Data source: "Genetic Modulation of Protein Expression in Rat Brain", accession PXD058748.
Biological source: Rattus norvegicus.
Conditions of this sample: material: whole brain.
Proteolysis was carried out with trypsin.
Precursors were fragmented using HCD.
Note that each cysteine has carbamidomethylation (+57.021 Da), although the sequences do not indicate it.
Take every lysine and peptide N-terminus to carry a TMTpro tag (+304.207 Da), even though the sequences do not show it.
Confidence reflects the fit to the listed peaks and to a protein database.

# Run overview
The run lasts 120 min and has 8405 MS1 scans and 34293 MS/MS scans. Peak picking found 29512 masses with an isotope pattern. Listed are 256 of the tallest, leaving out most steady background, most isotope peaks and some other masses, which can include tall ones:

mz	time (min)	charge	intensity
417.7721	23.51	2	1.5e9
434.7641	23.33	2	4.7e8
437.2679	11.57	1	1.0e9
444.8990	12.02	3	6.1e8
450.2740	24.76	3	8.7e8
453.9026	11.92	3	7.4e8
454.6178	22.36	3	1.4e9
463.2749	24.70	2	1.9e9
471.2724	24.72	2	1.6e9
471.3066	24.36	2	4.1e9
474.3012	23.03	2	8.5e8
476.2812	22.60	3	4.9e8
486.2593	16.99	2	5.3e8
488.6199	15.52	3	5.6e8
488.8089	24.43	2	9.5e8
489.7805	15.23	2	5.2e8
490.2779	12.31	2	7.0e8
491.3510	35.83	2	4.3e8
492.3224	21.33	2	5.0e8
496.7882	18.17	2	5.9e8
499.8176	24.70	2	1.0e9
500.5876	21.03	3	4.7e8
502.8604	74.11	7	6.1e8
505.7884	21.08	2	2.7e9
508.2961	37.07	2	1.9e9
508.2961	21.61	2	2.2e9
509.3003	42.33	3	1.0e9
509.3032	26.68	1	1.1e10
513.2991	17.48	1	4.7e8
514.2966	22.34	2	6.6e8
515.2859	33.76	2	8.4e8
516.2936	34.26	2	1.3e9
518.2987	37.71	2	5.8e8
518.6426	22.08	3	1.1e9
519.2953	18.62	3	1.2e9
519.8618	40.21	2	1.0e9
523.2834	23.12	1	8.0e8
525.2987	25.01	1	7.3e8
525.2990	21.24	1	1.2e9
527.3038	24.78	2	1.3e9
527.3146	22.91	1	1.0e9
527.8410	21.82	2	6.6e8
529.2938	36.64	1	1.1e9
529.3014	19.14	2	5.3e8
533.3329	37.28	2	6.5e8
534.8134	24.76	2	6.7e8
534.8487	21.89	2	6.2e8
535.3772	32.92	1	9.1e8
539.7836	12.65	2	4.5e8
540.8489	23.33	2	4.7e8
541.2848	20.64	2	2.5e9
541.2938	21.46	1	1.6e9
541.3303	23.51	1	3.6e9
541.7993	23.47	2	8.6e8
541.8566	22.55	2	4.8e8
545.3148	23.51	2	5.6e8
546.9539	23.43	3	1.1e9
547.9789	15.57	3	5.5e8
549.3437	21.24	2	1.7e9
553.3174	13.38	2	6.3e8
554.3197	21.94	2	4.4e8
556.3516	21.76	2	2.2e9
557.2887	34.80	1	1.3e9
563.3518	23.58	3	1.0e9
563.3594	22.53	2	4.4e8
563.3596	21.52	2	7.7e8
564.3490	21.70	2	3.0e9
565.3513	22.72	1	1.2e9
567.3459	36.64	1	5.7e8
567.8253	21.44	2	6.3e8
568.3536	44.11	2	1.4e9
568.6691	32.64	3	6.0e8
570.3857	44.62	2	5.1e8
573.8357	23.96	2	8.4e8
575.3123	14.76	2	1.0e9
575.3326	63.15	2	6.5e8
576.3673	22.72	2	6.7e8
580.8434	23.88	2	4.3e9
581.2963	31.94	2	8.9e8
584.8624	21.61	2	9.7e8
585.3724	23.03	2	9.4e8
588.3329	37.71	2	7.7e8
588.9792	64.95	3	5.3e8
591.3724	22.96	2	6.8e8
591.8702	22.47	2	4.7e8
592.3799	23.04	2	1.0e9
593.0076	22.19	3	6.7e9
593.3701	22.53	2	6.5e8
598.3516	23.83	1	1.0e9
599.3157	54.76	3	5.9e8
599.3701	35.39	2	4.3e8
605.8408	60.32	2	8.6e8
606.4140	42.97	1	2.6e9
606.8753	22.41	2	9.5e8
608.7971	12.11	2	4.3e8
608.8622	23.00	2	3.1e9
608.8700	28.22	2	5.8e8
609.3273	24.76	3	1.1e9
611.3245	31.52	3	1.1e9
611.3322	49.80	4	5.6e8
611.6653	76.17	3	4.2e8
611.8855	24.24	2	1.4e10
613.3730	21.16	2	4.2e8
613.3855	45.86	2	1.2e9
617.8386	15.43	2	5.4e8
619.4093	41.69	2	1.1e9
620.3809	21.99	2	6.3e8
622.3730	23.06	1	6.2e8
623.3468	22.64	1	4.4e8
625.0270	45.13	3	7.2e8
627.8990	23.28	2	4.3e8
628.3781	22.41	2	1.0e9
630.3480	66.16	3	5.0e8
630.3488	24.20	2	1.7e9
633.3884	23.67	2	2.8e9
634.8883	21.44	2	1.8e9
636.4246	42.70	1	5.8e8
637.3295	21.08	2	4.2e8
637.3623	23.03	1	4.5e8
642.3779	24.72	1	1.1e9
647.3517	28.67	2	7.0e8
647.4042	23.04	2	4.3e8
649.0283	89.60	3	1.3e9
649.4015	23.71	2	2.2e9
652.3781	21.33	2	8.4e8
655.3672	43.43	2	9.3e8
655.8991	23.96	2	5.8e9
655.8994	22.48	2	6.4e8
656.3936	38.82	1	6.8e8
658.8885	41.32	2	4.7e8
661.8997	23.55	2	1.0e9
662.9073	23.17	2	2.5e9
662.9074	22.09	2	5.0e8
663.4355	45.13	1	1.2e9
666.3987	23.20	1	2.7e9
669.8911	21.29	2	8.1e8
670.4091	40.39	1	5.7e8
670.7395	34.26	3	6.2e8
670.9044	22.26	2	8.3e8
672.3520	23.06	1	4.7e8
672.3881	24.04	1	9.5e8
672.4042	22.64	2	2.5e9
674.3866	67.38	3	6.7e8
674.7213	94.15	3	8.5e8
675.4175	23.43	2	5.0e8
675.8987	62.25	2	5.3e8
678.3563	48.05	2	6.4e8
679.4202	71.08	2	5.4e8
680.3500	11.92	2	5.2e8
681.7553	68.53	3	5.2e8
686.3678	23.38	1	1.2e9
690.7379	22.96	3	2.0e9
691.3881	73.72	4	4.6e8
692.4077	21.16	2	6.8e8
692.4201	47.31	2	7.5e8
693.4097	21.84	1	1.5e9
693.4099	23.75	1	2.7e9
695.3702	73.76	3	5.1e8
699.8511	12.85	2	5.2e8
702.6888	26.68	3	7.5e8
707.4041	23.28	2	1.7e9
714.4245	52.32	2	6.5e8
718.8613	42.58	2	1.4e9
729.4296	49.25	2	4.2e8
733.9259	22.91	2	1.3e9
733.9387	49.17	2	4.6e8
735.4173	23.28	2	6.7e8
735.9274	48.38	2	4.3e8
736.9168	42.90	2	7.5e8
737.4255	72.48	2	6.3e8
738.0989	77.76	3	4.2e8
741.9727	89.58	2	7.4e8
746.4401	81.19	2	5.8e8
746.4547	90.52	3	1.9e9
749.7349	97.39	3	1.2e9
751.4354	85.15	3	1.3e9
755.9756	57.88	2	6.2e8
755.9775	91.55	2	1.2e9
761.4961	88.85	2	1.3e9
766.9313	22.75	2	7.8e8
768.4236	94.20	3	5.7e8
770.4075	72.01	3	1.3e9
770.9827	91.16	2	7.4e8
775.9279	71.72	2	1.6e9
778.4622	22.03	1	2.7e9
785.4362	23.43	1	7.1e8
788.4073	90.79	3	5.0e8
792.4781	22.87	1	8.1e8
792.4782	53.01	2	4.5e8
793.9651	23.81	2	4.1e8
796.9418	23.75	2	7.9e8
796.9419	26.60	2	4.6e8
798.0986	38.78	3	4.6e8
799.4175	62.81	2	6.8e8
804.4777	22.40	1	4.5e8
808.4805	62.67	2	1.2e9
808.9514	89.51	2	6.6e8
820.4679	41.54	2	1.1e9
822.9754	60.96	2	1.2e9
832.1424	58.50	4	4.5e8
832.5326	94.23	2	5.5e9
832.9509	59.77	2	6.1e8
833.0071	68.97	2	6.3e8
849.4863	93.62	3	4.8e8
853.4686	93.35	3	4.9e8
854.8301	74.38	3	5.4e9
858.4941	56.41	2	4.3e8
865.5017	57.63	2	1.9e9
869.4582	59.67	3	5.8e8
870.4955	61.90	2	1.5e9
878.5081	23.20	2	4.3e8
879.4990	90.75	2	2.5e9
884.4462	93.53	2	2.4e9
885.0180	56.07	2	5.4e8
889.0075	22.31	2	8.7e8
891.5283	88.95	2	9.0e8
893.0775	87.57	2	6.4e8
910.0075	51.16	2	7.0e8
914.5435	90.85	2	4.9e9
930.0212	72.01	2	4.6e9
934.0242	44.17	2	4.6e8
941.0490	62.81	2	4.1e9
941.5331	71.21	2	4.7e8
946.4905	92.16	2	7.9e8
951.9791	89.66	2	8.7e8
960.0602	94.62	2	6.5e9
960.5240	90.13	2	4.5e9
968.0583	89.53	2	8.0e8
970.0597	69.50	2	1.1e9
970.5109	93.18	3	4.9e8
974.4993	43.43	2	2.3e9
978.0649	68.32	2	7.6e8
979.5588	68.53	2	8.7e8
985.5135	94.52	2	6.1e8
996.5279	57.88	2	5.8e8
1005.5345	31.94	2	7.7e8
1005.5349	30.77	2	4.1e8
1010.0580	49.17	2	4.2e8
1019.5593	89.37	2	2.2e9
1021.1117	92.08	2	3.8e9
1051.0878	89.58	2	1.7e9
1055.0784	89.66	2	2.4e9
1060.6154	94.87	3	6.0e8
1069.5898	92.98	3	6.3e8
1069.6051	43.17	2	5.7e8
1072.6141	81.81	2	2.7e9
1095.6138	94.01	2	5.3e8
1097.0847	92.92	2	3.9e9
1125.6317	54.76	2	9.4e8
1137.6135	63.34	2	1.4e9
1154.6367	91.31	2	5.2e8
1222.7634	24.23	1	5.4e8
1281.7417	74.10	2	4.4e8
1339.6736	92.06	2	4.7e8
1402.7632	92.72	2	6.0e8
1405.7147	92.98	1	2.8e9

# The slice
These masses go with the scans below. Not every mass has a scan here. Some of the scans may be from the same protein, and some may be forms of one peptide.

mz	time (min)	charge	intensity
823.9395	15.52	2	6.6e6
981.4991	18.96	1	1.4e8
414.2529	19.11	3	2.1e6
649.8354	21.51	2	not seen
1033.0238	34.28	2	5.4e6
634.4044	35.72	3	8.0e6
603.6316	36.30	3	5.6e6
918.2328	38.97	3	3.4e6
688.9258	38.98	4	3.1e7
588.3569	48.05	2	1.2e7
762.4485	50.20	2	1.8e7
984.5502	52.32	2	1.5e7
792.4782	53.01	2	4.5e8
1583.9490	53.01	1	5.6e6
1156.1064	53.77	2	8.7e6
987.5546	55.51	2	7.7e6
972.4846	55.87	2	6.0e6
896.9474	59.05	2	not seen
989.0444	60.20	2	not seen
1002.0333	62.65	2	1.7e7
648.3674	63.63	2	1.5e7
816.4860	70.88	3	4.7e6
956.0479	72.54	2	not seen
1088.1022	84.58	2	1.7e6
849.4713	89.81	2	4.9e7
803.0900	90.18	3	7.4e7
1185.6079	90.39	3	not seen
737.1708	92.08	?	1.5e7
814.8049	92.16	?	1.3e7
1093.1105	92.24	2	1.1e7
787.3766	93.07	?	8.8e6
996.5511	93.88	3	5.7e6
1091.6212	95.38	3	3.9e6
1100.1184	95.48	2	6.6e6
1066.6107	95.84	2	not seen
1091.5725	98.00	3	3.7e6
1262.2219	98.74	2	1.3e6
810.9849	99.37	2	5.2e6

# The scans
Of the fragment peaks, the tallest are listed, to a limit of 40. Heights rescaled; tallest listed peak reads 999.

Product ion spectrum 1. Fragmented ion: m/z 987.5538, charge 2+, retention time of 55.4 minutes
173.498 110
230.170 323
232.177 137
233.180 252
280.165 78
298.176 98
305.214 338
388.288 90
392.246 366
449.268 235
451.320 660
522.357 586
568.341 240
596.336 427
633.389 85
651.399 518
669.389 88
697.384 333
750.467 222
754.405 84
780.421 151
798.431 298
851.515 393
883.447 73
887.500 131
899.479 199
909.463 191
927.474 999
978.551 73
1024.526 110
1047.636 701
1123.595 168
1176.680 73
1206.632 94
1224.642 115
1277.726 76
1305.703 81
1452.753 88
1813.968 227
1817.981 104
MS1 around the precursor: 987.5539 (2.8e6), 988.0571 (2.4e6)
Candidate sequences:
1. SGFTTEPVTVEAK: very strong, 99%
Peak labels: 280.165 (internal-PVT-H2O) | 298.176 (internal-PVT) | 305.214 (tag ion) | 392.246 (b1+) | 449.268 (b2+) | 451.320 (y1+) | 522.357 (y2+) | 568.341 (a3+) | 596.336 (b3+) | 633.389 (y3-H2O+) | 651.399 (y3+) | 669.389 (a4+) | 697.384 (b4+) | 750.467 (y4+) | 780.421 (b5-H2O+) | 798.431 (b5+) | 851.515 (y5+) | 899.479 (a6+) | 909.463 (b6-H2O+) | 927.474 (b6+) | 978.551 (precursor-H2O++) | 1024.526 (b7+) | 1047.636 (y7+) | 1123.595 (b8+) | 1176.680 (y8+) | 1206.632 (b9-H2O+) | 1224.642 (b9+) | 1277.726 (y9+) | 1305.703 (b10-H2O+) | 1452.753 (b11+)

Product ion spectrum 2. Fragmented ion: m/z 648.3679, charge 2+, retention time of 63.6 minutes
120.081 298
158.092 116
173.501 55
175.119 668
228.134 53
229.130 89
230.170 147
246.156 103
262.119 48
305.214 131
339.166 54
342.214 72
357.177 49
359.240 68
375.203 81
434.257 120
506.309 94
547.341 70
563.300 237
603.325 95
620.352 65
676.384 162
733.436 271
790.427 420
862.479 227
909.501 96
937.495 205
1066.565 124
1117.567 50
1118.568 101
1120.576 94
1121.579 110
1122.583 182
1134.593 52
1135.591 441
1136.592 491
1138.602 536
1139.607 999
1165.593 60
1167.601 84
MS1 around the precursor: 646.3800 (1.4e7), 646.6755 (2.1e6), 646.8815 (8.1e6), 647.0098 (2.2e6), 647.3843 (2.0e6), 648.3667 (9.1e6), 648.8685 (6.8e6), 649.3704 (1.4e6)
Candidate sequences:
1. EELNFLAR: very strong, 99%
Peak labels: 120.081 (imm(F)) | 158.092 (y1-NH3+) | 175.119 (y1+) | 228.134 (internal-LN) | 229.130 (y2-NH3+) | 246.156 (y2+) | 262.119 (internal-NF) | 305.214 (tag ion) | 339.166 (internal-ELN-H2O) | 342.214 (y3-NH3+) | 357.177 (internal-ELN) | 359.240 (y3+) | 375.203 (internal-LNF) | 434.257 (b1+) | 506.309 (y4+) | 563.300 (b2+) | 603.325 (y5-NH3+) | 620.352 (y5+) | 676.384 (b3+) | 733.436 (y6+) | 790.427 (b4+) | 862.479 (y7+) | 909.501 (a5+) | 937.495 (b5+)

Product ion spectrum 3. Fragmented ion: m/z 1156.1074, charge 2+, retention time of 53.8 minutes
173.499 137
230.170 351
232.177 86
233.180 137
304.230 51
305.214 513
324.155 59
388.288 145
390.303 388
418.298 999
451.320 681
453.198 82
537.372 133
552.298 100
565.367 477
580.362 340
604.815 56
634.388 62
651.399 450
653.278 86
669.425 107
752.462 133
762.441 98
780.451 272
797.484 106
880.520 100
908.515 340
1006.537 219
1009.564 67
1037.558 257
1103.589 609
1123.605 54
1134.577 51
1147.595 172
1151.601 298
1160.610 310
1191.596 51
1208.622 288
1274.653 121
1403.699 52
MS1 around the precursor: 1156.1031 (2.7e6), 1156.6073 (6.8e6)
Candidate sequences:
1. LFSQQENGPPEEAEK: very strong, 99%
Peak labels: 305.214 (tag ion) | 324.155 (internal-PPE) | 390.303 (a1+) | 418.298 (b1+) | 451.320 (y1+) | 453.198 (internal-PPEE) | 537.372 (a2+) | 552.298 (y7++) | 565.367 (b2+) | 580.362 (y2+) | 634.388 (b3-H2O+) | 651.399 (y3+) | 653.278 (internal-PPEEAE) | 752.462 (a4+) | 762.441 (b4-H2O+) | 780.451 (b4+) | 880.520 (a5+) | 908.515 (b5+) | 1006.537 (y6+) | 1009.564 (a6+) | 1037.558 (b6+) | 1103.589 (y7+) | 1123.605 (a7+) | 1134.577 (b7-NH3+) | 1147.595 (precursor-NH3++) | 1151.601 (b7+) | 1160.610 (y8+) | 1191.596 (b8-NH3+) | 1208.622 (b8+) | 1274.653 (y9+) | 1403.699 (y10+)

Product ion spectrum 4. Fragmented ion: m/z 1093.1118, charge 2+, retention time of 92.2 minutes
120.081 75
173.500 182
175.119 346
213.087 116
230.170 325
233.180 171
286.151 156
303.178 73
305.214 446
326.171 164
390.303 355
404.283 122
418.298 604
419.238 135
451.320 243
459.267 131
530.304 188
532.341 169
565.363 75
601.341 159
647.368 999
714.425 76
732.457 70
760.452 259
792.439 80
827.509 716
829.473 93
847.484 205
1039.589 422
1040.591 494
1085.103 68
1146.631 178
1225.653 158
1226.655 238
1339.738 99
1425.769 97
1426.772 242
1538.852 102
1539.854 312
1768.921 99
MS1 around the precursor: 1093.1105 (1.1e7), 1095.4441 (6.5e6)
Candidate sequences:
1. LNDISLGEPDLLAAGVQR: very strong, 99%
Peak labels: 175.119 (y1+) | 213.087 (internal-PD) | 286.151 (y2-NH3+) | 303.178 (y2+) | 305.214 (tag ion) | 326.171 (internal-PDL) | 390.303 (a1+) | 418.298 (b1+) | 459.267 (y4+) | 530.304 (y5+) | 532.341 (b2+) | 601.341 (y6+) | 647.368 (b3+) | 714.425 (y7+) | 732.457 (a4+) | 760.452 (b4+) | 827.509 (y8+) | 829.473 (b5-H2O+) | 847.484 (b5+) | 1039.589 (y10+) | 1040.591 (y10+ isotope) | 1146.631 (b8+) | 1225.653 (y12+) | 1226.655 (b9-NH3+) | 1425.769 (y14+) | 1538.852 (y15+)

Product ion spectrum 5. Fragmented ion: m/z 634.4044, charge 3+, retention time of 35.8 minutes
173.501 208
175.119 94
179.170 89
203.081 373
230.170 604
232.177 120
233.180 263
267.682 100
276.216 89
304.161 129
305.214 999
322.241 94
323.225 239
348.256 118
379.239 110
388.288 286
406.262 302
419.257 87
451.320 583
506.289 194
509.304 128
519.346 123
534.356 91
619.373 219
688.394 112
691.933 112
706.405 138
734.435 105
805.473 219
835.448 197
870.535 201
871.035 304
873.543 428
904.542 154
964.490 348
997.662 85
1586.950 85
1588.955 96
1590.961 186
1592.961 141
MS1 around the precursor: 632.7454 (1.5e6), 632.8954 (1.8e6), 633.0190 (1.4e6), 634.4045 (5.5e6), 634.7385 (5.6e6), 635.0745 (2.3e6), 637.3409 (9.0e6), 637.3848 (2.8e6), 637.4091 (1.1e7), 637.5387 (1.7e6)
Candidate sequences:
1. TISQAVNKK: very strong, 99%
Peak labels: 305.214 (tag ion) | 406.262 (b1+) | 451.320 (y1+) | 519.346 (b2+) | 691.933 (y7++) | 734.435 (b4+) | 805.473 (b5+) | 904.542 (b6+) | 997.662 (y3+)

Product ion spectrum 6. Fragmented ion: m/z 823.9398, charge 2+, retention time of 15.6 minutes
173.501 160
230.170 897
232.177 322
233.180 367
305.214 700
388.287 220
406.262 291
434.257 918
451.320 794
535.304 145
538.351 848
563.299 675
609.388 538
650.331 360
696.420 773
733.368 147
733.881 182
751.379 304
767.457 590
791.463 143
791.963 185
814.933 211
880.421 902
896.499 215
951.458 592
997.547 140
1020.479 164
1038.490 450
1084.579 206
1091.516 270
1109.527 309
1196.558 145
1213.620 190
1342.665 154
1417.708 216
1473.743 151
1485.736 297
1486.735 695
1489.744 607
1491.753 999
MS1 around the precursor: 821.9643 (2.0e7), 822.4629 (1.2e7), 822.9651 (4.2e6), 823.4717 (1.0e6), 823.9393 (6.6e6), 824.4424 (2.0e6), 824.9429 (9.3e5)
Candidate sequences:
1. EESTEASASK: very strong, 99%
Peak labels: 305.214 (tag ion) | 406.262 (a1+) | 434.257 (b1+) | 451.320 (y1+) | 535.304 (a2+) | 538.351 (y2+) | 563.299 (b2+) | 609.388 (y3+) | 650.331 (b3+) | 696.420 (y4+) | 733.368 (b4-H2O+) | 751.379 (b4+) | 767.457 (y5+) | 814.933 (precursor-H2O++) | 880.421 (b5+) | 896.499 (y6+) | 951.458 (b6+) | 997.547 (y7+) | 1020.479 (b7-H2O+) | 1038.490 (b7+) | 1084.579 (y8+) | 1091.516 (b8-H2O+) | 1109.527 (b8+) | 1196.558 (b9+) | 1213.620 (y9+)

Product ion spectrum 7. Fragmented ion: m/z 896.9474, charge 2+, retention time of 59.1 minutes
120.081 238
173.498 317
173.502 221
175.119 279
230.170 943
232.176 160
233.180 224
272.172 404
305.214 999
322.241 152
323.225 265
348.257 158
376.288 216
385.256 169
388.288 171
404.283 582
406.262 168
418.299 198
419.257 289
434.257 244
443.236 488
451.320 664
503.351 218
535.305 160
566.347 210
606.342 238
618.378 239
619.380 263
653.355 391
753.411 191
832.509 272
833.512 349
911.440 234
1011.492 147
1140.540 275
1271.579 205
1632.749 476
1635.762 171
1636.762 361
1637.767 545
Candidate sequences:
1. ETAFEEEMHLPR: very strong, 99%
Peak labels: 120.081 (imm(F)) | 175.119 (y1+) | 272.172 (y2+) | 305.214 (tag ion) | 385.256 (y3+) | 406.262 (a1+) | 434.257 (b1+) | 535.305 (b2+) | 606.342 (b3+) | 653.355 (y5+) | 753.411 (b4+) | 911.440 (y7+) | 1011.492 (b6+) | 1140.540 (b7+) | 1271.579 (b8+)

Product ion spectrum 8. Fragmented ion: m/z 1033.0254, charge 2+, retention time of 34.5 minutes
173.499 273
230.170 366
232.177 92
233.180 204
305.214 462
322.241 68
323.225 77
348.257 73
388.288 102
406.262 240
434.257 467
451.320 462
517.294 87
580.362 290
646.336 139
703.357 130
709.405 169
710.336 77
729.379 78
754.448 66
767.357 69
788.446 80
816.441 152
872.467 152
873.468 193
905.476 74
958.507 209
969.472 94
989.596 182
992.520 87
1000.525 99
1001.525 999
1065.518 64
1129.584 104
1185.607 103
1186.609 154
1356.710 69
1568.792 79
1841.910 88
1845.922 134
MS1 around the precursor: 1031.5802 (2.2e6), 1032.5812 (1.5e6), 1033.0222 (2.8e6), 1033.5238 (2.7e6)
Candidate sequences:
1. EM[Oxidation]EGLGQQYEEK: very strong, 99%
Peak labels: 305.214 (tag ion) | 406.262 (a1+) | 434.257 (b1+) | 451.320 (y1+) | 517.294 (b2-CH4SO+) | 580.362 (y2+) | 646.336 (b3-CH4SO+) | 703.357 (b4-CH4SO+) | 709.405 (y3+) | 710.336 (b3+) | 767.357 (b4+) | 816.441 (b5-CH4SO+) | 872.467 (y4+) | 873.468 (b6-CH4SO+) | 1000.525 (y5+) | 1001.525 (b7-CH4SO+) | 1065.518 (b7+) | 1129.584 (b8-CH4SO+) | 1185.607 (y7+)

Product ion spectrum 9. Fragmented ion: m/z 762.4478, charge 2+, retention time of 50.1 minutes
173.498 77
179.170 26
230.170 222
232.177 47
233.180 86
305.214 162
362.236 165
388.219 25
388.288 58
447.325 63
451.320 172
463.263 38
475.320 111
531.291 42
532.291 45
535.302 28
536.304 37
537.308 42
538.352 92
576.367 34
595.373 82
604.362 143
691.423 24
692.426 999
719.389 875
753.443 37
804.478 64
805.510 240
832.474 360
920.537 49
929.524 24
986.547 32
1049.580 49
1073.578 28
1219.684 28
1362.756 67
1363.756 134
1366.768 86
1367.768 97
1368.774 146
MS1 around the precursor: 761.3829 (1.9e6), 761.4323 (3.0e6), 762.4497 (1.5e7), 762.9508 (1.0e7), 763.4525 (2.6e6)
Candidate sequences:
1. GLEDLPGSK: very strong, 99%
Peak labels: 305.214 (tag ion) | 362.236 (b1+) | 447.325 (a2+) | 451.320 (y1+) | 475.320 (b2+) | 538.352 (y2+) | 576.367 (a3+) | 595.373 (y3+) | 604.362 (b3+) | 692.426 (y4+) | 719.389 (b4+) | 753.443 (precursor-H2O++) | 804.478 (a5+) | 805.510 (y5+) | 832.474 (b5+) | 920.537 (y6+) | 929.524 (b6+) | 986.547 (b7+) | 1049.580 (y7+) | 1073.578 (b8+)

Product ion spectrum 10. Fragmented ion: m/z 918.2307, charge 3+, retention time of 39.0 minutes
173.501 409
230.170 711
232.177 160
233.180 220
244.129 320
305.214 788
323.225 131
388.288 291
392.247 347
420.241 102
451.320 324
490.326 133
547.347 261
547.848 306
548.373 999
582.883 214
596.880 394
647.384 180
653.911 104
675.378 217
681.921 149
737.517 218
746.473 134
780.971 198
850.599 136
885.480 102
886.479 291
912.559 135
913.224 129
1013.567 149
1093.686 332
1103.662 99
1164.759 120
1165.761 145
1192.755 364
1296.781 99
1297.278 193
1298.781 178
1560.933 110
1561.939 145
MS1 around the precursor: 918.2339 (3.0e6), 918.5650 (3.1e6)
Candidate sequences:
1. KIENVPTGPNNKPK: very strong, 99%
Peak labels: 305.214 (tag ion) | 451.320 (y1+) | 490.326 (b3++) | 547.347 (b4++) | 547.848 (b4++ isotope) | 548.373 (y2+) | 596.880 (b5++) | 681.921 (y7++) | 737.517 (b1+) | 780.971 (y9++) | 850.599 (b2+) | 912.559 (precursor-NH3+++) | 1093.686 (b4+) | 1164.759 (a5+) | 1165.761 (a5+ isotope) | 1192.755 (b5+) | 1560.933 (y9+) | 1561.939 (y9+ isotope)

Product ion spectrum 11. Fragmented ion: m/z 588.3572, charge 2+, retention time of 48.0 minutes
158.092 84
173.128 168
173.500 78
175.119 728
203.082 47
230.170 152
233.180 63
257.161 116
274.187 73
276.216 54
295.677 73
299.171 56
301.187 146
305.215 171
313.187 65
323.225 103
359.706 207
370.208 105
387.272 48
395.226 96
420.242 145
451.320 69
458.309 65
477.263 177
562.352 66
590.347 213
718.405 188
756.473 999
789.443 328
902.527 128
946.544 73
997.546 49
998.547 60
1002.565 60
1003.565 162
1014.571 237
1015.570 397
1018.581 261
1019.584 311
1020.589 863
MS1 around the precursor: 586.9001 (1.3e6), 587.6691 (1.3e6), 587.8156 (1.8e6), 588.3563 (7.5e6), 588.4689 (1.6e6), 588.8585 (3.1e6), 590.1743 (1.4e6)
Candidate sequences:
1. DGIQALVR: very strong, 99%
Peak labels: 158.092 (y1-NH3+) | 175.119 (y1+) | 257.161 (y2-NH3+) | 274.187 (y2+) | 299.171 (internal-GIQ) | 305.215 (tag ion) | 313.187 (internal-IQA) | 370.208 (internal-GIQA) | 387.272 (y3+) | 420.242 (b1+) | 458.309 (y4+) | 477.263 (b2+) | 562.352 (a3+) | 590.347 (b3+) | 718.405 (b4+) | 756.473 (y7+) | 789.443 (b5+) | 902.527 (b6+)

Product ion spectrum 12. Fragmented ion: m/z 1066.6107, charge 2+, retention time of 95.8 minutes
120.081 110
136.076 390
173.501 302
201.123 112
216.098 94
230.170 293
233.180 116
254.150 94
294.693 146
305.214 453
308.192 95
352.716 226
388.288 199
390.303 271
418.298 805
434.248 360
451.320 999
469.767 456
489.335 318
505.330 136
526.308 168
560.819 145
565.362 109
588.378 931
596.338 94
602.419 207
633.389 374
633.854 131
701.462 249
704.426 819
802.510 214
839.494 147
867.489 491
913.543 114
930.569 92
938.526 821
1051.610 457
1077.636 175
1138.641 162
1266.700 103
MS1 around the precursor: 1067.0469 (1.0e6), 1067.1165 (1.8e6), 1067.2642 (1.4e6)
Candidate sequences:
1. IAILNFDEYALNK: strong, 90%
Peak labels: 120.081 (imm(F)) | 136.076 (imm(Y)) | 305.214 (tag ion) | 390.303 (a1+) | 418.298 (b1+) | 451.320 (y1+) | 489.335 (b2+) | 565.362 (y2+) | 602.419 (b3+)

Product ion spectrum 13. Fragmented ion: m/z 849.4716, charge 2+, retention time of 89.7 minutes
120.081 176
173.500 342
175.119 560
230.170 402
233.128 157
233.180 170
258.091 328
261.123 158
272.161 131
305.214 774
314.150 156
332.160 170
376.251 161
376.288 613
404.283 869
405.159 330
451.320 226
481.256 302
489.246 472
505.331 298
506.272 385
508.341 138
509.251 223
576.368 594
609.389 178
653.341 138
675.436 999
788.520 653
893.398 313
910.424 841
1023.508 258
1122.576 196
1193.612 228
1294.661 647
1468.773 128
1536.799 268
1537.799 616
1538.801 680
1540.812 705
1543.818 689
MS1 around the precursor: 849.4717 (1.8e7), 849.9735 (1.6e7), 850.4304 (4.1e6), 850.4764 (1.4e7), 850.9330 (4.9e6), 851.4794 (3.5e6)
Candidate sequences:
1. VTAVIPCFPYAR: very strong, 99%
Peak labels: 120.081 (imm(F)) | 175.119 (y1+) | 233.128 (internal-PY-CO) | 258.091 (internal-PC) | 261.123 (internal-PY) | 272.161 (internal-TAV) | 305.214 (tag ion) | 332.160 (internal-PYA) | 376.288 (a1+) | 404.283 (b1+) | 405.159 (internal-PCF) | 489.246 (y4-NH3+) | 505.331 (b2+) | 506.272 (y4+) | 576.368 (b3+) | 653.341 (y5+) | 675.436 (b4+) | 788.520 (b5+) | 893.398 (y7-NH3+) | 910.424 (y7+) | 1023.508 (y8+) | 1122.576 (y9+) | 1193.612 (y10+) | 1294.661 (y11+)

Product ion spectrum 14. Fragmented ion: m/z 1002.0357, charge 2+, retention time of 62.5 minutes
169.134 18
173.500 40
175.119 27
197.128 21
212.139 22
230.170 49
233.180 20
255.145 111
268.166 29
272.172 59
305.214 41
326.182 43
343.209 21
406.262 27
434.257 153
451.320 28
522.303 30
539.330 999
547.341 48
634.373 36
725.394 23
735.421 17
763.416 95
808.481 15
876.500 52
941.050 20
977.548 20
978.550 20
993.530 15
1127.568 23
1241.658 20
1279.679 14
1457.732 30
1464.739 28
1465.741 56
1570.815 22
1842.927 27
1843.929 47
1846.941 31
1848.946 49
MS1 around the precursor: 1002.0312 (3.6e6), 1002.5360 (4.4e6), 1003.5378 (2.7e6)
Candidate sequences:
1. ELSEITTAEADPVAPR: very strong, 99%
Peak labels: 169.134 (internal-PV-CO) | 175.119 (y1+) | 197.128 (internal-PV) | 255.145 (y2-NH3+) | 268.166 (internal-PVA) | 272.172 (y2+) | 305.214 (tag ion) | 326.182 (y3-NH3+) | 343.209 (y3+) | 406.262 (a1+) | 434.257 (b1+) | 522.303 (y5-NH3+) | 539.330 (y5+) | 547.341 (b2+) | 634.373 (b3+) | 725.394 (y7+) | 735.421 (a4+) | 763.416 (b4+) | 876.500 (b5+) | 977.548 (b6+) | 978.550 (b6+ isotope) | 993.530 (precursor-NH3++) | 1127.568 (y11+) | 1464.739 (b11+)

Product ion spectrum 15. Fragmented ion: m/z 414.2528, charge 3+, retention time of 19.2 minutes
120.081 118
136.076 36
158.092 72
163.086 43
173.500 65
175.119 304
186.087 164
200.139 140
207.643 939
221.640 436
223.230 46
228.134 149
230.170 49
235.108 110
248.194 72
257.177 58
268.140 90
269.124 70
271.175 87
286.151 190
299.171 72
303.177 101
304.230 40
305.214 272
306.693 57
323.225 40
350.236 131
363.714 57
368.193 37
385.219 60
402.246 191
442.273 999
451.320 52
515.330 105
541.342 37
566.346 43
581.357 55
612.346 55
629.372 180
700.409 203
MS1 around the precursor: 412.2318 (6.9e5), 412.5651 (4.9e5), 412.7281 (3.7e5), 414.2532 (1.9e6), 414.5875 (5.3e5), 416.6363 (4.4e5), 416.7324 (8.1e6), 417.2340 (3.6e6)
Candidate sequences:
1. HVANIVQR: very strong, 99%
Peak labels: 158.092 (y1-NH3+) | 175.119 (y1+) | 186.087 (internal-AN) | 200.139 (internal-NI-CO) | 221.640 (b1++) | 228.134 (internal-NI) | 271.175 (b2++) | 286.151 (y2-NH3+) | 299.171 (internal-ANI) | 303.177 (y2+) | 305.214 (tag ion) | 306.693 (b3++) | 363.714 (b4++) | 385.219 (y3-NH3+) | 402.246 (y3+) | 442.273 (b1+) | 515.330 (y4+) | 541.342 (b2+) | 612.346 (y5-NH3+) | 629.372 (y5+) | 700.409 (y6+)

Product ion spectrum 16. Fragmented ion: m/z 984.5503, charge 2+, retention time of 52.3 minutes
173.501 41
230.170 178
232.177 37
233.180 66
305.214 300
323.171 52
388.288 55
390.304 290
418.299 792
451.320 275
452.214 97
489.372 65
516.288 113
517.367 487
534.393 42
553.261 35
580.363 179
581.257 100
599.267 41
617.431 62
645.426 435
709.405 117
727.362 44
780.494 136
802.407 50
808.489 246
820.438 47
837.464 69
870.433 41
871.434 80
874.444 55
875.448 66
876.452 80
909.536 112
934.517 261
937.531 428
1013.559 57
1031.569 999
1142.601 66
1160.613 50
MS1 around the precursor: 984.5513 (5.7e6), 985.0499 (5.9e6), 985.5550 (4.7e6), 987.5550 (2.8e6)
Candidate sequences:
1. LVQYEPPQEEK: very strong, 99%
Peak labels: 305.214 (tag ion) | 323.171 (internal-PPQ) | 390.304 (a1+) | 418.299 (b1+) | 451.320 (y1+) | 452.214 (internal-EPPQ) | 489.372 (a2+) | 516.288 (y6++) | 517.367 (b2+) | 580.363 (y2+) | 581.257 (internal-PPQEE) | 617.431 (a3+) | 645.426 (b3+) | 709.405 (y3+) | 780.494 (a4+) | 808.489 (b4+) | 820.438 (y4-NH3+) | 837.464 (y4+) | 909.536 (a5+) | 934.517 (y5+) | 937.531 (b5+) | 1013.559 (y6-H2O+) | 1031.569 (y6+) | 1142.601 (y7-H2O+) | 1160.613 (y7+)

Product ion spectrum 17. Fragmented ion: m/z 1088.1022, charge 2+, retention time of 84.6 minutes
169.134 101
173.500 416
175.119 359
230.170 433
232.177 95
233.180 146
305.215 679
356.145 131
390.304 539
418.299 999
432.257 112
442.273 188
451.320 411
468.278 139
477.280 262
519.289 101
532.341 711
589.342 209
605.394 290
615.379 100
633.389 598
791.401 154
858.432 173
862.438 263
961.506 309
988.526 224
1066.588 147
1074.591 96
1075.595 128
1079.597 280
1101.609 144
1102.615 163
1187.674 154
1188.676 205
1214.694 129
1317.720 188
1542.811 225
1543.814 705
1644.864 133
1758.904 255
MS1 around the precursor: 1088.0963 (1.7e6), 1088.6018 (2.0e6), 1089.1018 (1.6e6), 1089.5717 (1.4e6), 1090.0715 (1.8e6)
Candidate sequences:
1. LNTPEELIVAGSQSGSIR: very strong, 99%
Peak labels: 175.119 (y1+) | 305.215 (tag ion) | 356.145 (internal-PEE) | 390.304 (a1+) | 418.299 (b1+) | 432.257 (y4+) | 519.289 (y5+) | 532.341 (b2+) | 605.394 (a3+) | 615.379 (b3-H2O+) | 633.389 (b3+) | 791.401 (y8+) | 862.438 (y9+) | 961.506 (y10+) | 988.526 (b6+) | 1074.591 (y11+) | 1075.595 (y11+ isotope) | 1079.597 (precursor-NH3++) | 1101.609 (b7+) | 1102.615 (b7+ isotope) | 1187.674 (y12+) | 1188.676 (y12+ isotope) | 1214.694 (b8+) | 1542.811 (y15+)

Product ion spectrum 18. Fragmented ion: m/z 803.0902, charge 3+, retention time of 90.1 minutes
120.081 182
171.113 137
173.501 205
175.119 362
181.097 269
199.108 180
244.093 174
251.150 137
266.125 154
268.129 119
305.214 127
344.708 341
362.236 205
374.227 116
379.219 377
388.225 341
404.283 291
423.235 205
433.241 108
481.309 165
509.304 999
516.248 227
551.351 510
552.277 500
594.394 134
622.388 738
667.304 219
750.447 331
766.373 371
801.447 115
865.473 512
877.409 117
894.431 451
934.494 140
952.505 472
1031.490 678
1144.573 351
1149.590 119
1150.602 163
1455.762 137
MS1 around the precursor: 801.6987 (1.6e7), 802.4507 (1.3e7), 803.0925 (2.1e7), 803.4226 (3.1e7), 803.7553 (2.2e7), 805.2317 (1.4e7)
Candidate sequences:
1. GFIQDSPTIIHQVDETFR: very strong, 99%
Peak labels: 120.081 (imm(F)) | 171.113 (internal-PT-CO) | 175.119 (y1+) | 181.097 (internal-PT-H2O) | 199.108 (internal-PT) | 244.093 (internal-QD) | 251.150 (internal-IH) | 266.125 (internal-HQ) | 268.129 (y4-NH3++) | 305.214 (tag ion) | 362.236 (b1+) | 423.235 (y3+) | 481.309 (a2+) | 509.304 (b2+) | 516.248 (y8++) | 552.277 (y4+) | 594.394 (a3+) | 622.388 (b3+) | 667.304 (y5+) | 750.447 (b4+) | 766.373 (y6+) | 865.473 (b5+) | 877.409 (y7-NH3+) | 894.431 (y7+) | 934.494 (b6-H2O+) | 952.505 (b6+) | 1031.490 (y8+) | 1144.573 (y9+) | 1150.602 (b8+) | 1455.762 (y12+)

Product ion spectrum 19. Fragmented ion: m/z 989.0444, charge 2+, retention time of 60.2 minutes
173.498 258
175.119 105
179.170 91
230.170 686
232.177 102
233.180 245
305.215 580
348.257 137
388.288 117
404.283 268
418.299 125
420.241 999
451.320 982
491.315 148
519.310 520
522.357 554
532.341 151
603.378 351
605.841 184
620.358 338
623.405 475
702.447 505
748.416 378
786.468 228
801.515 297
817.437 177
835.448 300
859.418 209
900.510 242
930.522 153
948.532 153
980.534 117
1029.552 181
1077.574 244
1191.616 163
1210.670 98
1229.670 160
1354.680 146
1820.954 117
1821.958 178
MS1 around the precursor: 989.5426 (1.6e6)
Candidate sequences:
1. DVTQSLENYTAK: very strong, 99%
Peak labels: 305.215 (tag ion) | 420.241 (b1+) | 451.320 (y1+) | 491.315 (a2+) | 519.310 (b2+) | 522.357 (y2+) | 620.358 (b3+) | 623.405 (y3+) | 748.416 (b4+) | 786.468 (y4+) | 817.437 (b5-H2O+) | 835.448 (b5+) | 900.510 (y5+) | 930.522 (b6-H2O+) | 948.532 (b6+) | 980.534 (precursor-NH3++) | 1029.552 (y6+) | 1077.574 (b7+) | 1191.616 (b8+) | 1229.670 (y8+) | 1354.680 (b9+)

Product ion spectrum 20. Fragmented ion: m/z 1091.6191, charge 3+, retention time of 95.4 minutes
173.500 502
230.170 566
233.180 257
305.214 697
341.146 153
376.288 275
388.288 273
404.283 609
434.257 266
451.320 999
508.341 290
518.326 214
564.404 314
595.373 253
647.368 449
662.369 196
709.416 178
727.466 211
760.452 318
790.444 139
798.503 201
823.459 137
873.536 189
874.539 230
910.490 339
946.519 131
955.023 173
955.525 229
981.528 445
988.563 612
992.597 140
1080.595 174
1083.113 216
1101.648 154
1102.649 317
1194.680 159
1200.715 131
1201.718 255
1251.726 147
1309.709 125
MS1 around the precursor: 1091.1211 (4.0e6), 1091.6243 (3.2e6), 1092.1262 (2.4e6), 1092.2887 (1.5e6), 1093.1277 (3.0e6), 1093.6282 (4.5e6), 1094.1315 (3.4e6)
Candidate sequences:
1. ELDLEENKLESLPNEIAYLK: strong, 90%
Peak labels: 305.214 (tag ion) | 341.146 (internal-PNE) | 434.257 (b1+) | 451.320 (y1+) | 564.404 (y2+) | 662.369 (b3+) | 727.466 (y3+) | 790.444 (b8++) | 798.503 (y4+) | 946.519 (b11-NH3++) | 955.023 (b11++) | 955.525 (b11++ isotope) | 1251.726 (y8+)
Likely also present: VNELLDLVASNNSGK/2 at m/z 1091.12, with 508.341 (y2+) | 518.326 (b2+) | 595.373 (y3+) | 647.368 (b3+) | 709.416 (y4+) | 760.452 (b4+) | 823.459 (y5+) | 873.536 (b5+) | 910.490 (y6+) | 981.528 (y7+) | 988.563 (b6+) | 1080.595 (y8+) | 1101.648 (b7+) | 1200.715 (b8+)

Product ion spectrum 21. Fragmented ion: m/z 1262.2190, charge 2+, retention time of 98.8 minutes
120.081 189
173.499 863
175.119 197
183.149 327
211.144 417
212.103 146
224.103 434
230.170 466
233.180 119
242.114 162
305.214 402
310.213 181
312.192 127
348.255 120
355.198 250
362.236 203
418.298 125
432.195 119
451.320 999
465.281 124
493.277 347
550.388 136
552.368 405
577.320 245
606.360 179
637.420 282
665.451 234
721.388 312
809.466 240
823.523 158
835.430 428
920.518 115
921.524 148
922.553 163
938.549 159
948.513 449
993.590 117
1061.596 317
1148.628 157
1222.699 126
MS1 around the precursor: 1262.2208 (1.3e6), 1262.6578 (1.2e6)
Candidate sequences:
1. GMIDNLLSPNLIDSALTK: very strong, 99%
Peak labels: 212.103 (internal-PN) | 305.214 (tag ion) | 362.236 (b1+) | 451.320 (y1+) | 465.281 (a2+) | 493.277 (b2+) | 552.368 (y2+) | 606.360 (b3+) | 665.451 (y3+) | 721.388 (b4+) | 823.523 (y5+) | 835.430 (b5+) | 920.518 (a6+) | 921.524 (y6-NH3+) | 938.549 (y6+) | 948.513 (b6+) | 1061.596 (b7+) | 1148.628 (b8+)

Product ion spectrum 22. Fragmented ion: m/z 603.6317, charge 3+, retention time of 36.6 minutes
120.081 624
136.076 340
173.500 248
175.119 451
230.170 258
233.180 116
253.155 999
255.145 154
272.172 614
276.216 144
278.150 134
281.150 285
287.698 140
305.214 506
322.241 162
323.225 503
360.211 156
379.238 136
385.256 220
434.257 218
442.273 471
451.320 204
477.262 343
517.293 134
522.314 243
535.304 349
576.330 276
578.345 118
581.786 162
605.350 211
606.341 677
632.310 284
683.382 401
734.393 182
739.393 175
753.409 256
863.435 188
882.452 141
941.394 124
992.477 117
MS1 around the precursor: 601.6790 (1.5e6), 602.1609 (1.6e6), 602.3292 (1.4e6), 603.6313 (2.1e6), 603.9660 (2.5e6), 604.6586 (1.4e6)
Against scan 7, the neutral mass is about 15.99 Da heavier. Shared peaks include that scan's b1+, b2+, b3+, b4+, y1+, y2+ and y3+.
Candidate sequences:
1. ETAFEEEM[Oxidation]HLPR: very strong, 99%
Peak labels: 120.081 (imm(F)) | 175.119 (y1+) | 255.145 (y2-NH3+) | 272.172 (y2+) | 305.214 (tag ion) | 385.256 (y3+) | 434.257 (b1+) | 517.293 (b2-H2O+) | 522.314 (y4+) | 535.304 (b2+) | 578.345 (a3+) | 605.350 (y5-CH4SO+) | 606.341 (b3+) | 734.393 (y6-CH4SO+) | 753.409 (b4+) | 863.435 (y7-CH4SO+) | 882.452 (b5+) | 992.477 (y8-CH4SO+)

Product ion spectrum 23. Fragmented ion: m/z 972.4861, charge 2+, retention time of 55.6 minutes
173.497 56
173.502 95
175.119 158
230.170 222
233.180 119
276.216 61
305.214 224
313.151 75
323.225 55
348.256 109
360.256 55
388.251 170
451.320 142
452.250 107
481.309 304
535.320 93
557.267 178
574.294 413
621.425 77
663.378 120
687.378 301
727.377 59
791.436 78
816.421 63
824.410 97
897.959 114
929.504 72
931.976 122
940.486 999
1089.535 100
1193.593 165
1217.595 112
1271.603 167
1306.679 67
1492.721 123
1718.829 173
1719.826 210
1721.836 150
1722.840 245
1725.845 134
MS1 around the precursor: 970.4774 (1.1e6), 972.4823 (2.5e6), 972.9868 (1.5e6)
Candidate sequences:
1. M[Oxidation]FQQCLELPSQSR: very strong, 99%
Peak labels: 175.119 (y1+) | 305.214 (tag ion) | 313.151 (internal-PSQ) | 452.250 (b1+) | 535.320 (b2-CH4SO+) | 557.267 (y5-NH3+) | 574.294 (y5+) | 663.378 (b3-CH4SO+) | 687.378 (y6+) | 727.377 (b3+) | 791.436 (b4-CH4SO+) | 816.421 (y7+) | 929.504 (y8+) | 940.486 (precursor-CH4SO++) | 1089.535 (y9+) | 1193.593 (b7-CH4SO+) | 1217.595 (y10+) | 1306.679 (b8-CH4SO+) | 1492.721 (y12+)

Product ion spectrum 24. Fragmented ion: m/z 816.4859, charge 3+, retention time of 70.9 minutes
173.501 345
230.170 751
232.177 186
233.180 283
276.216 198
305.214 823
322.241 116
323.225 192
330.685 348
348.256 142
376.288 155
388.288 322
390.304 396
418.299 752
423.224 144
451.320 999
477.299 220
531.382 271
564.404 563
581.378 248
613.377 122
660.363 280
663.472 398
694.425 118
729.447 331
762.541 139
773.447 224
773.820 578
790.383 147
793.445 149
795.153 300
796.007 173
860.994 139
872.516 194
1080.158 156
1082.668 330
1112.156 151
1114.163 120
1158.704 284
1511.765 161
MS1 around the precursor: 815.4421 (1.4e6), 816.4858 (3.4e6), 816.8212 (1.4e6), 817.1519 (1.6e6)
Candidate sequences:
1. ILM[Oxidation]DKPEM[Oxidation]SVVLK: very strong, 99%
Peak labels: 305.214 (tag ion) | 390.304 (a1+) | 418.299 (b1+) | 451.320 (y1+) | 531.382 (b2+) | 564.404 (y2+) | 613.377 (b5++) | 663.472 (y3+) | 729.447 (b4-CH4SO+) | 762.541 (y4+) | 793.445 (b4+) | 795.153 (precursor-CH4SO+++) | 1158.704 (y8-CH4SO+)

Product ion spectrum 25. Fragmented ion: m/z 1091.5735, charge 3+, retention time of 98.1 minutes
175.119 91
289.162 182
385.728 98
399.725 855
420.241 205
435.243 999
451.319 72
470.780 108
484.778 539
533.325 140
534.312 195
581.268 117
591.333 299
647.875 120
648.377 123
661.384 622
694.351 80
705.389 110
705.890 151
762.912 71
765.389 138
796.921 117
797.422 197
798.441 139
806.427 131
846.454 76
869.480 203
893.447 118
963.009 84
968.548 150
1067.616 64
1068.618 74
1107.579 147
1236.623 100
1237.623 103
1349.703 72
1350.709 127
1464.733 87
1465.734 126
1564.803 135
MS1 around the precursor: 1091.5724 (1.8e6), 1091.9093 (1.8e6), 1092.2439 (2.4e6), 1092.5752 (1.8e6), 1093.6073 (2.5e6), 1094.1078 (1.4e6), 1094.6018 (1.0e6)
Candidate sequences:
1. DIQHAVVNLDNSVVDLETLQALYENR: very strong, 99%
Peak labels: 175.119 (y1+) | 289.162 (y2+) | 399.725 (b4++) | 420.241 (b1+) | 435.243 (b5++) | 484.778 (b6++) | 533.325 (b2+) | 534.312 (b7++) | 581.268 (y4+) | 591.333 (b8++) | 647.875 (b9++) | 648.377 (b9++ isotope) | 661.384 (b3+) | 694.351 (y5+) | 705.389 (b10++) | 705.890 (b10++ isotope) | 765.389 (y6+) | 796.921 (b12-H2O++) | 797.422 (b12-H2O++ isotope) | 798.441 (b4+) | 846.454 (b13-H2O++) | 869.480 (b5+) | 893.447 (y7+) | 968.548 (b6+) | 1067.616 (b7+) | 1068.618 (b7+ isotope) | 1107.579 (y9+) | 1236.623 (y10+) | 1237.623 (y10+ isotope) | 1349.703 (y11+) | 1464.733 (y12+) | 1465.734 (y12+ isotope)

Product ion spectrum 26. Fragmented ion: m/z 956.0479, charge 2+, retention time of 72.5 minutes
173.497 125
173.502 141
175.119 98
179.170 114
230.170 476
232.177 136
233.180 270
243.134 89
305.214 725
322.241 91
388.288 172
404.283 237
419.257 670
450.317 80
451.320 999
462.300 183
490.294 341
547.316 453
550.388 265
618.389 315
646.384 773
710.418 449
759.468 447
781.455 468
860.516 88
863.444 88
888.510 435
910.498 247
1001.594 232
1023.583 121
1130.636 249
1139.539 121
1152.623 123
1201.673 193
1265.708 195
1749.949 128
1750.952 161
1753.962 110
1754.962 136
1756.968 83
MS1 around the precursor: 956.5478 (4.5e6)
Candidate sequences:
1. NAGVIELEACVK: very strong, 99%
Peak labels: 243.134 (internal-IE) | 305.214 (tag ion) | 419.257 (b1+) | 451.320 (y1+) | 462.300 (a2+) | 490.294 (b2+) | 547.316 (b3+) | 550.388 (y2+) | 618.389 (a4+) | 646.384 (b4+) | 710.418 (y3+) | 759.468 (b5+) | 781.455 (y4+) | 860.516 (a6+) | 888.510 (b6+) | 910.498 (y5+) | 1001.594 (b7+) | 1023.583 (y6+) | 1130.636 (b8+) | 1152.623 (y7+) | 1201.673 (b9+) | 1265.708 (y8+)

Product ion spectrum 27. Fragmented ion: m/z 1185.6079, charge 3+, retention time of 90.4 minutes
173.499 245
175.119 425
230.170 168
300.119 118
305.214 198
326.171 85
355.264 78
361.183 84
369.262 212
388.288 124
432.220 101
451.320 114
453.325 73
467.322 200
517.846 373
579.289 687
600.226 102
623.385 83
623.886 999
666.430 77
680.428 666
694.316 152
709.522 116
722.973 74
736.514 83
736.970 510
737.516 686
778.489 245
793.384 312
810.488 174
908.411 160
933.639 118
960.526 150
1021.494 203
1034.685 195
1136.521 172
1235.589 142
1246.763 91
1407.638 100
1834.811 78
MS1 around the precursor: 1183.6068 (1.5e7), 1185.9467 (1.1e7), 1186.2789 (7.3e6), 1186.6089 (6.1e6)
Candidate sequences:
1. KPVTPDLLM[Oxidation]TPSDQGDVDLDVDFAADR: very strong, 99%
Peak labels: 175.119 (y1+) | 300.119 (internal-PSD) | 305.214 (tag ion) | 326.171 (internal-PDL) | 361.183 (y3+) | 369.262 (b1++) | 432.220 (y4+) | 467.322 (b3++) | 517.846 (b4++) | 579.289 (y5+) | 600.226 (internal-PSDQGD) | 623.886 (b6++) | 680.428 (b7++) | 694.316 (y6+) | 709.522 (a1+) | 736.970 (b8++) | 737.516 (b1+) | 793.384 (y7+) | 810.488 (b9++) | 908.411 (y8+) | 933.639 (b3+) | 1021.494 (y9+) | 1034.685 (b4+) | 1136.521 (y10+) | 1235.589 (y11+) | 1246.763 (b6+) | 1407.638 (y13+) | 1834.811 (y17+)

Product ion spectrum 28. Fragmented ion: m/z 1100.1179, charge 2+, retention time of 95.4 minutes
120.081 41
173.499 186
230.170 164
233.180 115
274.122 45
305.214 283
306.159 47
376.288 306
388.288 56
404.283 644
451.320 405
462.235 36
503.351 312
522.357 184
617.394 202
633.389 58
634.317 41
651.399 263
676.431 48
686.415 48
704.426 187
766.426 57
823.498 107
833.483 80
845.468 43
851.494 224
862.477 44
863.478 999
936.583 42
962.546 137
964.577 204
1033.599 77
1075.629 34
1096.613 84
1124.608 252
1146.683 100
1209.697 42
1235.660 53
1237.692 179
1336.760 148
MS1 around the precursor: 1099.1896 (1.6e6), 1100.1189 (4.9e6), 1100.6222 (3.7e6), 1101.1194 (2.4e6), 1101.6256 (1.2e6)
Candidate sequences:
1. VVNSFLCLVPDEAK: very strong, 99%
Peak labels: 120.081 (imm(F)) | 274.122 (internal-LC) | 305.214 (tag ion) | 376.288 (a1+) | 404.283 (b1+) | 451.320 (y1+) | 462.235 (internal-NSFL) | 503.351 (b2+) | 522.357 (y2+) | 617.394 (b3+) | 633.389 (y3-H2O+) | 651.399 (y3+) | 676.431 (a4+) | 686.415 (b4-H2O+) | 704.426 (b4+) | 766.426 (y4+) | 823.498 (a5+) | 833.483 (b5-H2O+) | 845.468 (y5-H2O+) | 851.494 (b5+) | 863.478 (y5+) | 936.583 (a6+) | 962.546 (y6+) | 964.577 (b6+) | 1075.629 (y7+) | 1096.613 (a7+) | 1124.608 (b7+) | 1209.697 (a8+) | 1235.660 (y8+) | 1237.692 (b8+) | 1336.760 (b9+)

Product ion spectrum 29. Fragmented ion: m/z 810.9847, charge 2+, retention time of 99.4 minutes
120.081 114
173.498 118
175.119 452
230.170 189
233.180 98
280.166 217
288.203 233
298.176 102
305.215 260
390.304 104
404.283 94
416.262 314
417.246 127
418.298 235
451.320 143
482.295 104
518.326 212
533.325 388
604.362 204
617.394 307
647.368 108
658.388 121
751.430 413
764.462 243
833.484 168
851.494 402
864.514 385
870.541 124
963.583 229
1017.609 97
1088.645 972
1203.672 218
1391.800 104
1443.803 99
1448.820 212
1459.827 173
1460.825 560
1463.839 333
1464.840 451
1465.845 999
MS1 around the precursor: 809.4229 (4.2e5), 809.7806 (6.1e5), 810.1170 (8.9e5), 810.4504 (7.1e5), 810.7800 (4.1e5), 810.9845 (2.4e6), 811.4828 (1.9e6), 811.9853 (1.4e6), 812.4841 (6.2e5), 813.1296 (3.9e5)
Candidate sequences:
1. LDAFLVLEQLR: very strong, 99%
Peak labels: 120.081 (imm(F)) | 175.119 (y1+) | 288.203 (y2+) | 305.215 (tag ion) | 390.304 (a1+) | 416.262 (y3+) | 418.298 (b1+) | 533.325 (b2+) | 604.362 (b3+) | 658.388 (y5+) | 751.430 (b4+) | 864.514 (b5+) | 870.541 (y7+) | 963.583 (b6+) | 1017.609 (y8+) | 1088.645 (y9+) | 1203.672 (y10+)

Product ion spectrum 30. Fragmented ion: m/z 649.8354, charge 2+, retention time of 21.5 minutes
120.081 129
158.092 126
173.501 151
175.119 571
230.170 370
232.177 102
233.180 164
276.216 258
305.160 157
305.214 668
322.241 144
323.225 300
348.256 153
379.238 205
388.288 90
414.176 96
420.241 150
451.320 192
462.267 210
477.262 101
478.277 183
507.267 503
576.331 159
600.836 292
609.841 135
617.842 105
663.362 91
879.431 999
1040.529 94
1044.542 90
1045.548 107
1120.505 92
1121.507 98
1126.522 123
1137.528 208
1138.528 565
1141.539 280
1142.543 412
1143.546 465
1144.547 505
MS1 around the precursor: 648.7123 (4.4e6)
Candidate sequences:
1. DGVSEGQFR: very strong, 99%
Peak labels: 120.081 (imm(F)) | 158.092 (y1-NH3+) | 175.119 (y1+) | 305.160 (y2-NH3+) | 305.214 (tag ion) | 420.241 (b1+) | 477.262 (b2+) | 507.267 (y4+) | 576.331 (b3+) | 663.362 (b4+) | 879.431 (y8+)

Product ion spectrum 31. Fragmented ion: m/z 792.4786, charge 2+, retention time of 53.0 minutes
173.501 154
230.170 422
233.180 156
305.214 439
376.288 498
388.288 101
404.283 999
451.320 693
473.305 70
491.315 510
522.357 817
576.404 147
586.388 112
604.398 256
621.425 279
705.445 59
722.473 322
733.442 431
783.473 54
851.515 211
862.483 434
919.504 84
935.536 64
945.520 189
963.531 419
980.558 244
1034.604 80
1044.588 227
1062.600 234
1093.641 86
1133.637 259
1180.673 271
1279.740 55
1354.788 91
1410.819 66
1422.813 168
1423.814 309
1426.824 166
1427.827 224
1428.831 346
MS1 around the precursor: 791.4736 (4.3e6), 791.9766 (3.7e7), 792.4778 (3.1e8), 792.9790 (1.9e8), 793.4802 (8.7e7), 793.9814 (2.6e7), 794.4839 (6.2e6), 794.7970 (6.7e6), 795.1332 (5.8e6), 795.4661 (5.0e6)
Candidate sequences:
1. VSIEETVAK: very strong, 99%
Peak labels: 305.214 (tag ion) | 376.288 (a1+) | 404.283 (b1+) | 451.320 (y1+) | 473.305 (b2-H2O+) | 491.315 (b2+) | 522.357 (y2+) | 576.404 (a3+) | 586.388 (b3-H2O+) | 604.398 (b3+) | 621.425 (y3+) | 705.445 (y4-NH3+) | 722.473 (y4+) | 733.442 (b4+) | 783.473 (precursor-H2O++) | 851.515 (y5+) | 862.483 (b5+) | 935.536 (a6+) | 945.520 (b6-H2O+) | 963.531 (b6+) | 980.558 (y6+) | 1034.604 (a7+) | 1044.588 (b7-H2O+) | 1062.600 (b7+) | 1093.641 (y7+) | 1133.637 (b8+) | 1180.673 (y8+)

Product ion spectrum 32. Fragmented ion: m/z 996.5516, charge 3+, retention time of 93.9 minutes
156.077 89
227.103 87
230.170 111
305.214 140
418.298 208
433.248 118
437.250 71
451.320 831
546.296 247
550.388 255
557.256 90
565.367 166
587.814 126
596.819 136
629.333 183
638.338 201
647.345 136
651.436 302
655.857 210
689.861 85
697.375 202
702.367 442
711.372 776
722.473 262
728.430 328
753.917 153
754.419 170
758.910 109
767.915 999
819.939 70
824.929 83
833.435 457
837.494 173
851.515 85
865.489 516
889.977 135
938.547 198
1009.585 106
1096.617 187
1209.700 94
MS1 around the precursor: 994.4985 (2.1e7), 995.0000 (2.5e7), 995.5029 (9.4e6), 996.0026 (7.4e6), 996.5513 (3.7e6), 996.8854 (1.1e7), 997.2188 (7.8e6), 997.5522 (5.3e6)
Candidate sequences:
1. IFYHPETTQLMILSASEATVK: very strong, 99%
Peak labels: 227.103 (internal-PE) | 305.214 (tag ion) | 418.298 (b1+) | 433.248 (b4++) | 451.320 (y1+) | 546.296 (b6++) | 550.388 (y2+) | 557.256 (internal-PETTQ) | 565.367 (b2+) | 587.814 (b7-H2O++) | 596.819 (b7++) | 638.338 (b8-H2O++) | 647.345 (b8++) | 651.436 (y3+) | 702.367 (b9-H2O++) | 711.372 (b9++) | 722.473 (y4+) | 728.430 (b3+) | 758.910 (b10-H2O++) | 767.915 (b10++) | 824.929 (b11-NH3++) | 833.435 (b11++) | 837.494 (a4+) | 851.515 (y5+) | 865.489 (b4+) | 889.977 (b12++) | 938.547 (y6+) | 1009.585 (y7+) | 1096.617 (y8+) | 1209.700 (y9+)

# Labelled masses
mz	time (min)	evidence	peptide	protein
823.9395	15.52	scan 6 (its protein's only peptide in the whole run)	EESTEASASK	Hm13 (rests on one peptide)
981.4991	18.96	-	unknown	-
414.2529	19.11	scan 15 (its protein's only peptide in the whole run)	HVANIVQR	Trim5 (rests on one peptide)
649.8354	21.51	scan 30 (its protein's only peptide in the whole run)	DGVSEGQFR	Ago3 (rests on one peptide)
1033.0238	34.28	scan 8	EM[Oxidation]EGLGQQYEEK	Myh11
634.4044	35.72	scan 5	TISQAVNKK	Nckap1
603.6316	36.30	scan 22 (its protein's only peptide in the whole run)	ETAFEEEM[Oxidation]HLPR	Gprc5b (rests on one peptide)
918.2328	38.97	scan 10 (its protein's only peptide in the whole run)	KIENVPTGPNNKPK	Ppih (rests on one peptide)
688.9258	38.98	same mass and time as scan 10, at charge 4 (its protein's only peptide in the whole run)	KIENVPTGPNNKPK	Ppih (rests on one peptide)
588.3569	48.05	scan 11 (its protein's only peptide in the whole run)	DGIQALVR	Fbxl20 (rests on one peptide)
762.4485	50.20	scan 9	GLEDLPGSK	Tsc1
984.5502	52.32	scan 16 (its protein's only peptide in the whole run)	LVQYEPPQEEK	Mycbp (rests on one peptide)
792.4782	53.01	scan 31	VSIEETVAK	Map2
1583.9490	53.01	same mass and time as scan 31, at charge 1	VSIEETVAK	Map2
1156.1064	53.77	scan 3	LFSQQENGPPEEAEK	Fmn2
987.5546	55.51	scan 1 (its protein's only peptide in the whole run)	SGFTTEPVTVEAK	Igh-6 (rests on one peptide)
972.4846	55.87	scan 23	M[Oxidation]FQQCLELPSQSR	Nckap1
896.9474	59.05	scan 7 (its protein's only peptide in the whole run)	ETAFEEEMHLPR	Gprc5b (rests on one peptide)
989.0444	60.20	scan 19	DVTQSLENYTAK	Trappc9
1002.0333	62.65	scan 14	ELSEITTAEADPVAPR	Tsc1
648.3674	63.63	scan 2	EELNFLAR	Oscp1
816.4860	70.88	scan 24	ILM[Oxidation]DKPEM[Oxidation]SVVLK	Npepps
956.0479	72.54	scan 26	NAGVIELEACVK	Trappc9
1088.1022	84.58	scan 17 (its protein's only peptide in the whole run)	LNTPEELIVAGSQSGSIR	Katnb1 (rests on one peptide)
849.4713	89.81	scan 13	VTAVIPCFPYAR	Prps1 (or a close relative)
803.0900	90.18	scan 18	GFIQDSPTIIHQVDETFR	Oscp1
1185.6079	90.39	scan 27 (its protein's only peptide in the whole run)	KPVTPDLLM[Oxidation]TPSDQGDVDLDVDFAADR	Slc6a7 (rests on one peptide)
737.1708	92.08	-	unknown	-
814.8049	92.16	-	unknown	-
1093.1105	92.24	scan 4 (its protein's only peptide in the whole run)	LNDISLGEPDLLAAGVQR	Dok6 (rests on one peptide)
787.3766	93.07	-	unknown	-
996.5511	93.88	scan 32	IFYHPETTQLMILSASEATVK	Fxr1
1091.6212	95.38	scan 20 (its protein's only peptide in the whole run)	ELDLEENKLESLPNEIAYLK	Shoc2 (rests on one peptide)
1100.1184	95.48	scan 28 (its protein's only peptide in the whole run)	VVNSFLCLVPDEAK	Fhip2a (rests on one peptide)
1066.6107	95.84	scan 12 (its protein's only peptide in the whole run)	IAILNFDEYALNK	Fhod3 (rests on one peptide)
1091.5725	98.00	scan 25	DIQHAVVNLDNSVVDLETLQALYENR	Fmn2
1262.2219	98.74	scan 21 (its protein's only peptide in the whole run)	GMIDNLLSPNLIDSALTK	Serpine2 (rests on one peptide)
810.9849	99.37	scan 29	LDAFLVLEQLR	Myh11

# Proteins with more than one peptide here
- Scans 2 and 18: 2 peptides of Protein OSCP1 (Oscp1, Q4QQS3). These scans cover residues 124-141 and 284-291 of its 379 residues.
- Scans 3 and 25: 2 peptides of Formin 2 (Fmn2, A0A8I6AUE2). These scans cover residues 530-544 and 1251-1276 of its 1592 residues.
- Scans 5 and 23: 2 peptides of Nck-associated protein 1 (Nckap1, P55161). These scans cover residues 552-564 and 636-644 of its 1128 residues.
- Scans 8 and 29: 2 peptides of Myosin heavy chain 11 (Myh11, A0A8I5ZNN9). These scans cover residues 697-707 and 1407-1418 of its 1980 residues.
- Scans 9 and 14: 2 peptides of Hamartin (Tsc1, Q9Z136). These scans cover residues 443-451 and 485-500 of its 1163 residues.
- Scans 19 and 26: 2 peptides of Trafficking protein particle complex subunit 9 (Trappc9, E9PU02). These scans cover residues 330-341 and 493-504 of its 1139 residues.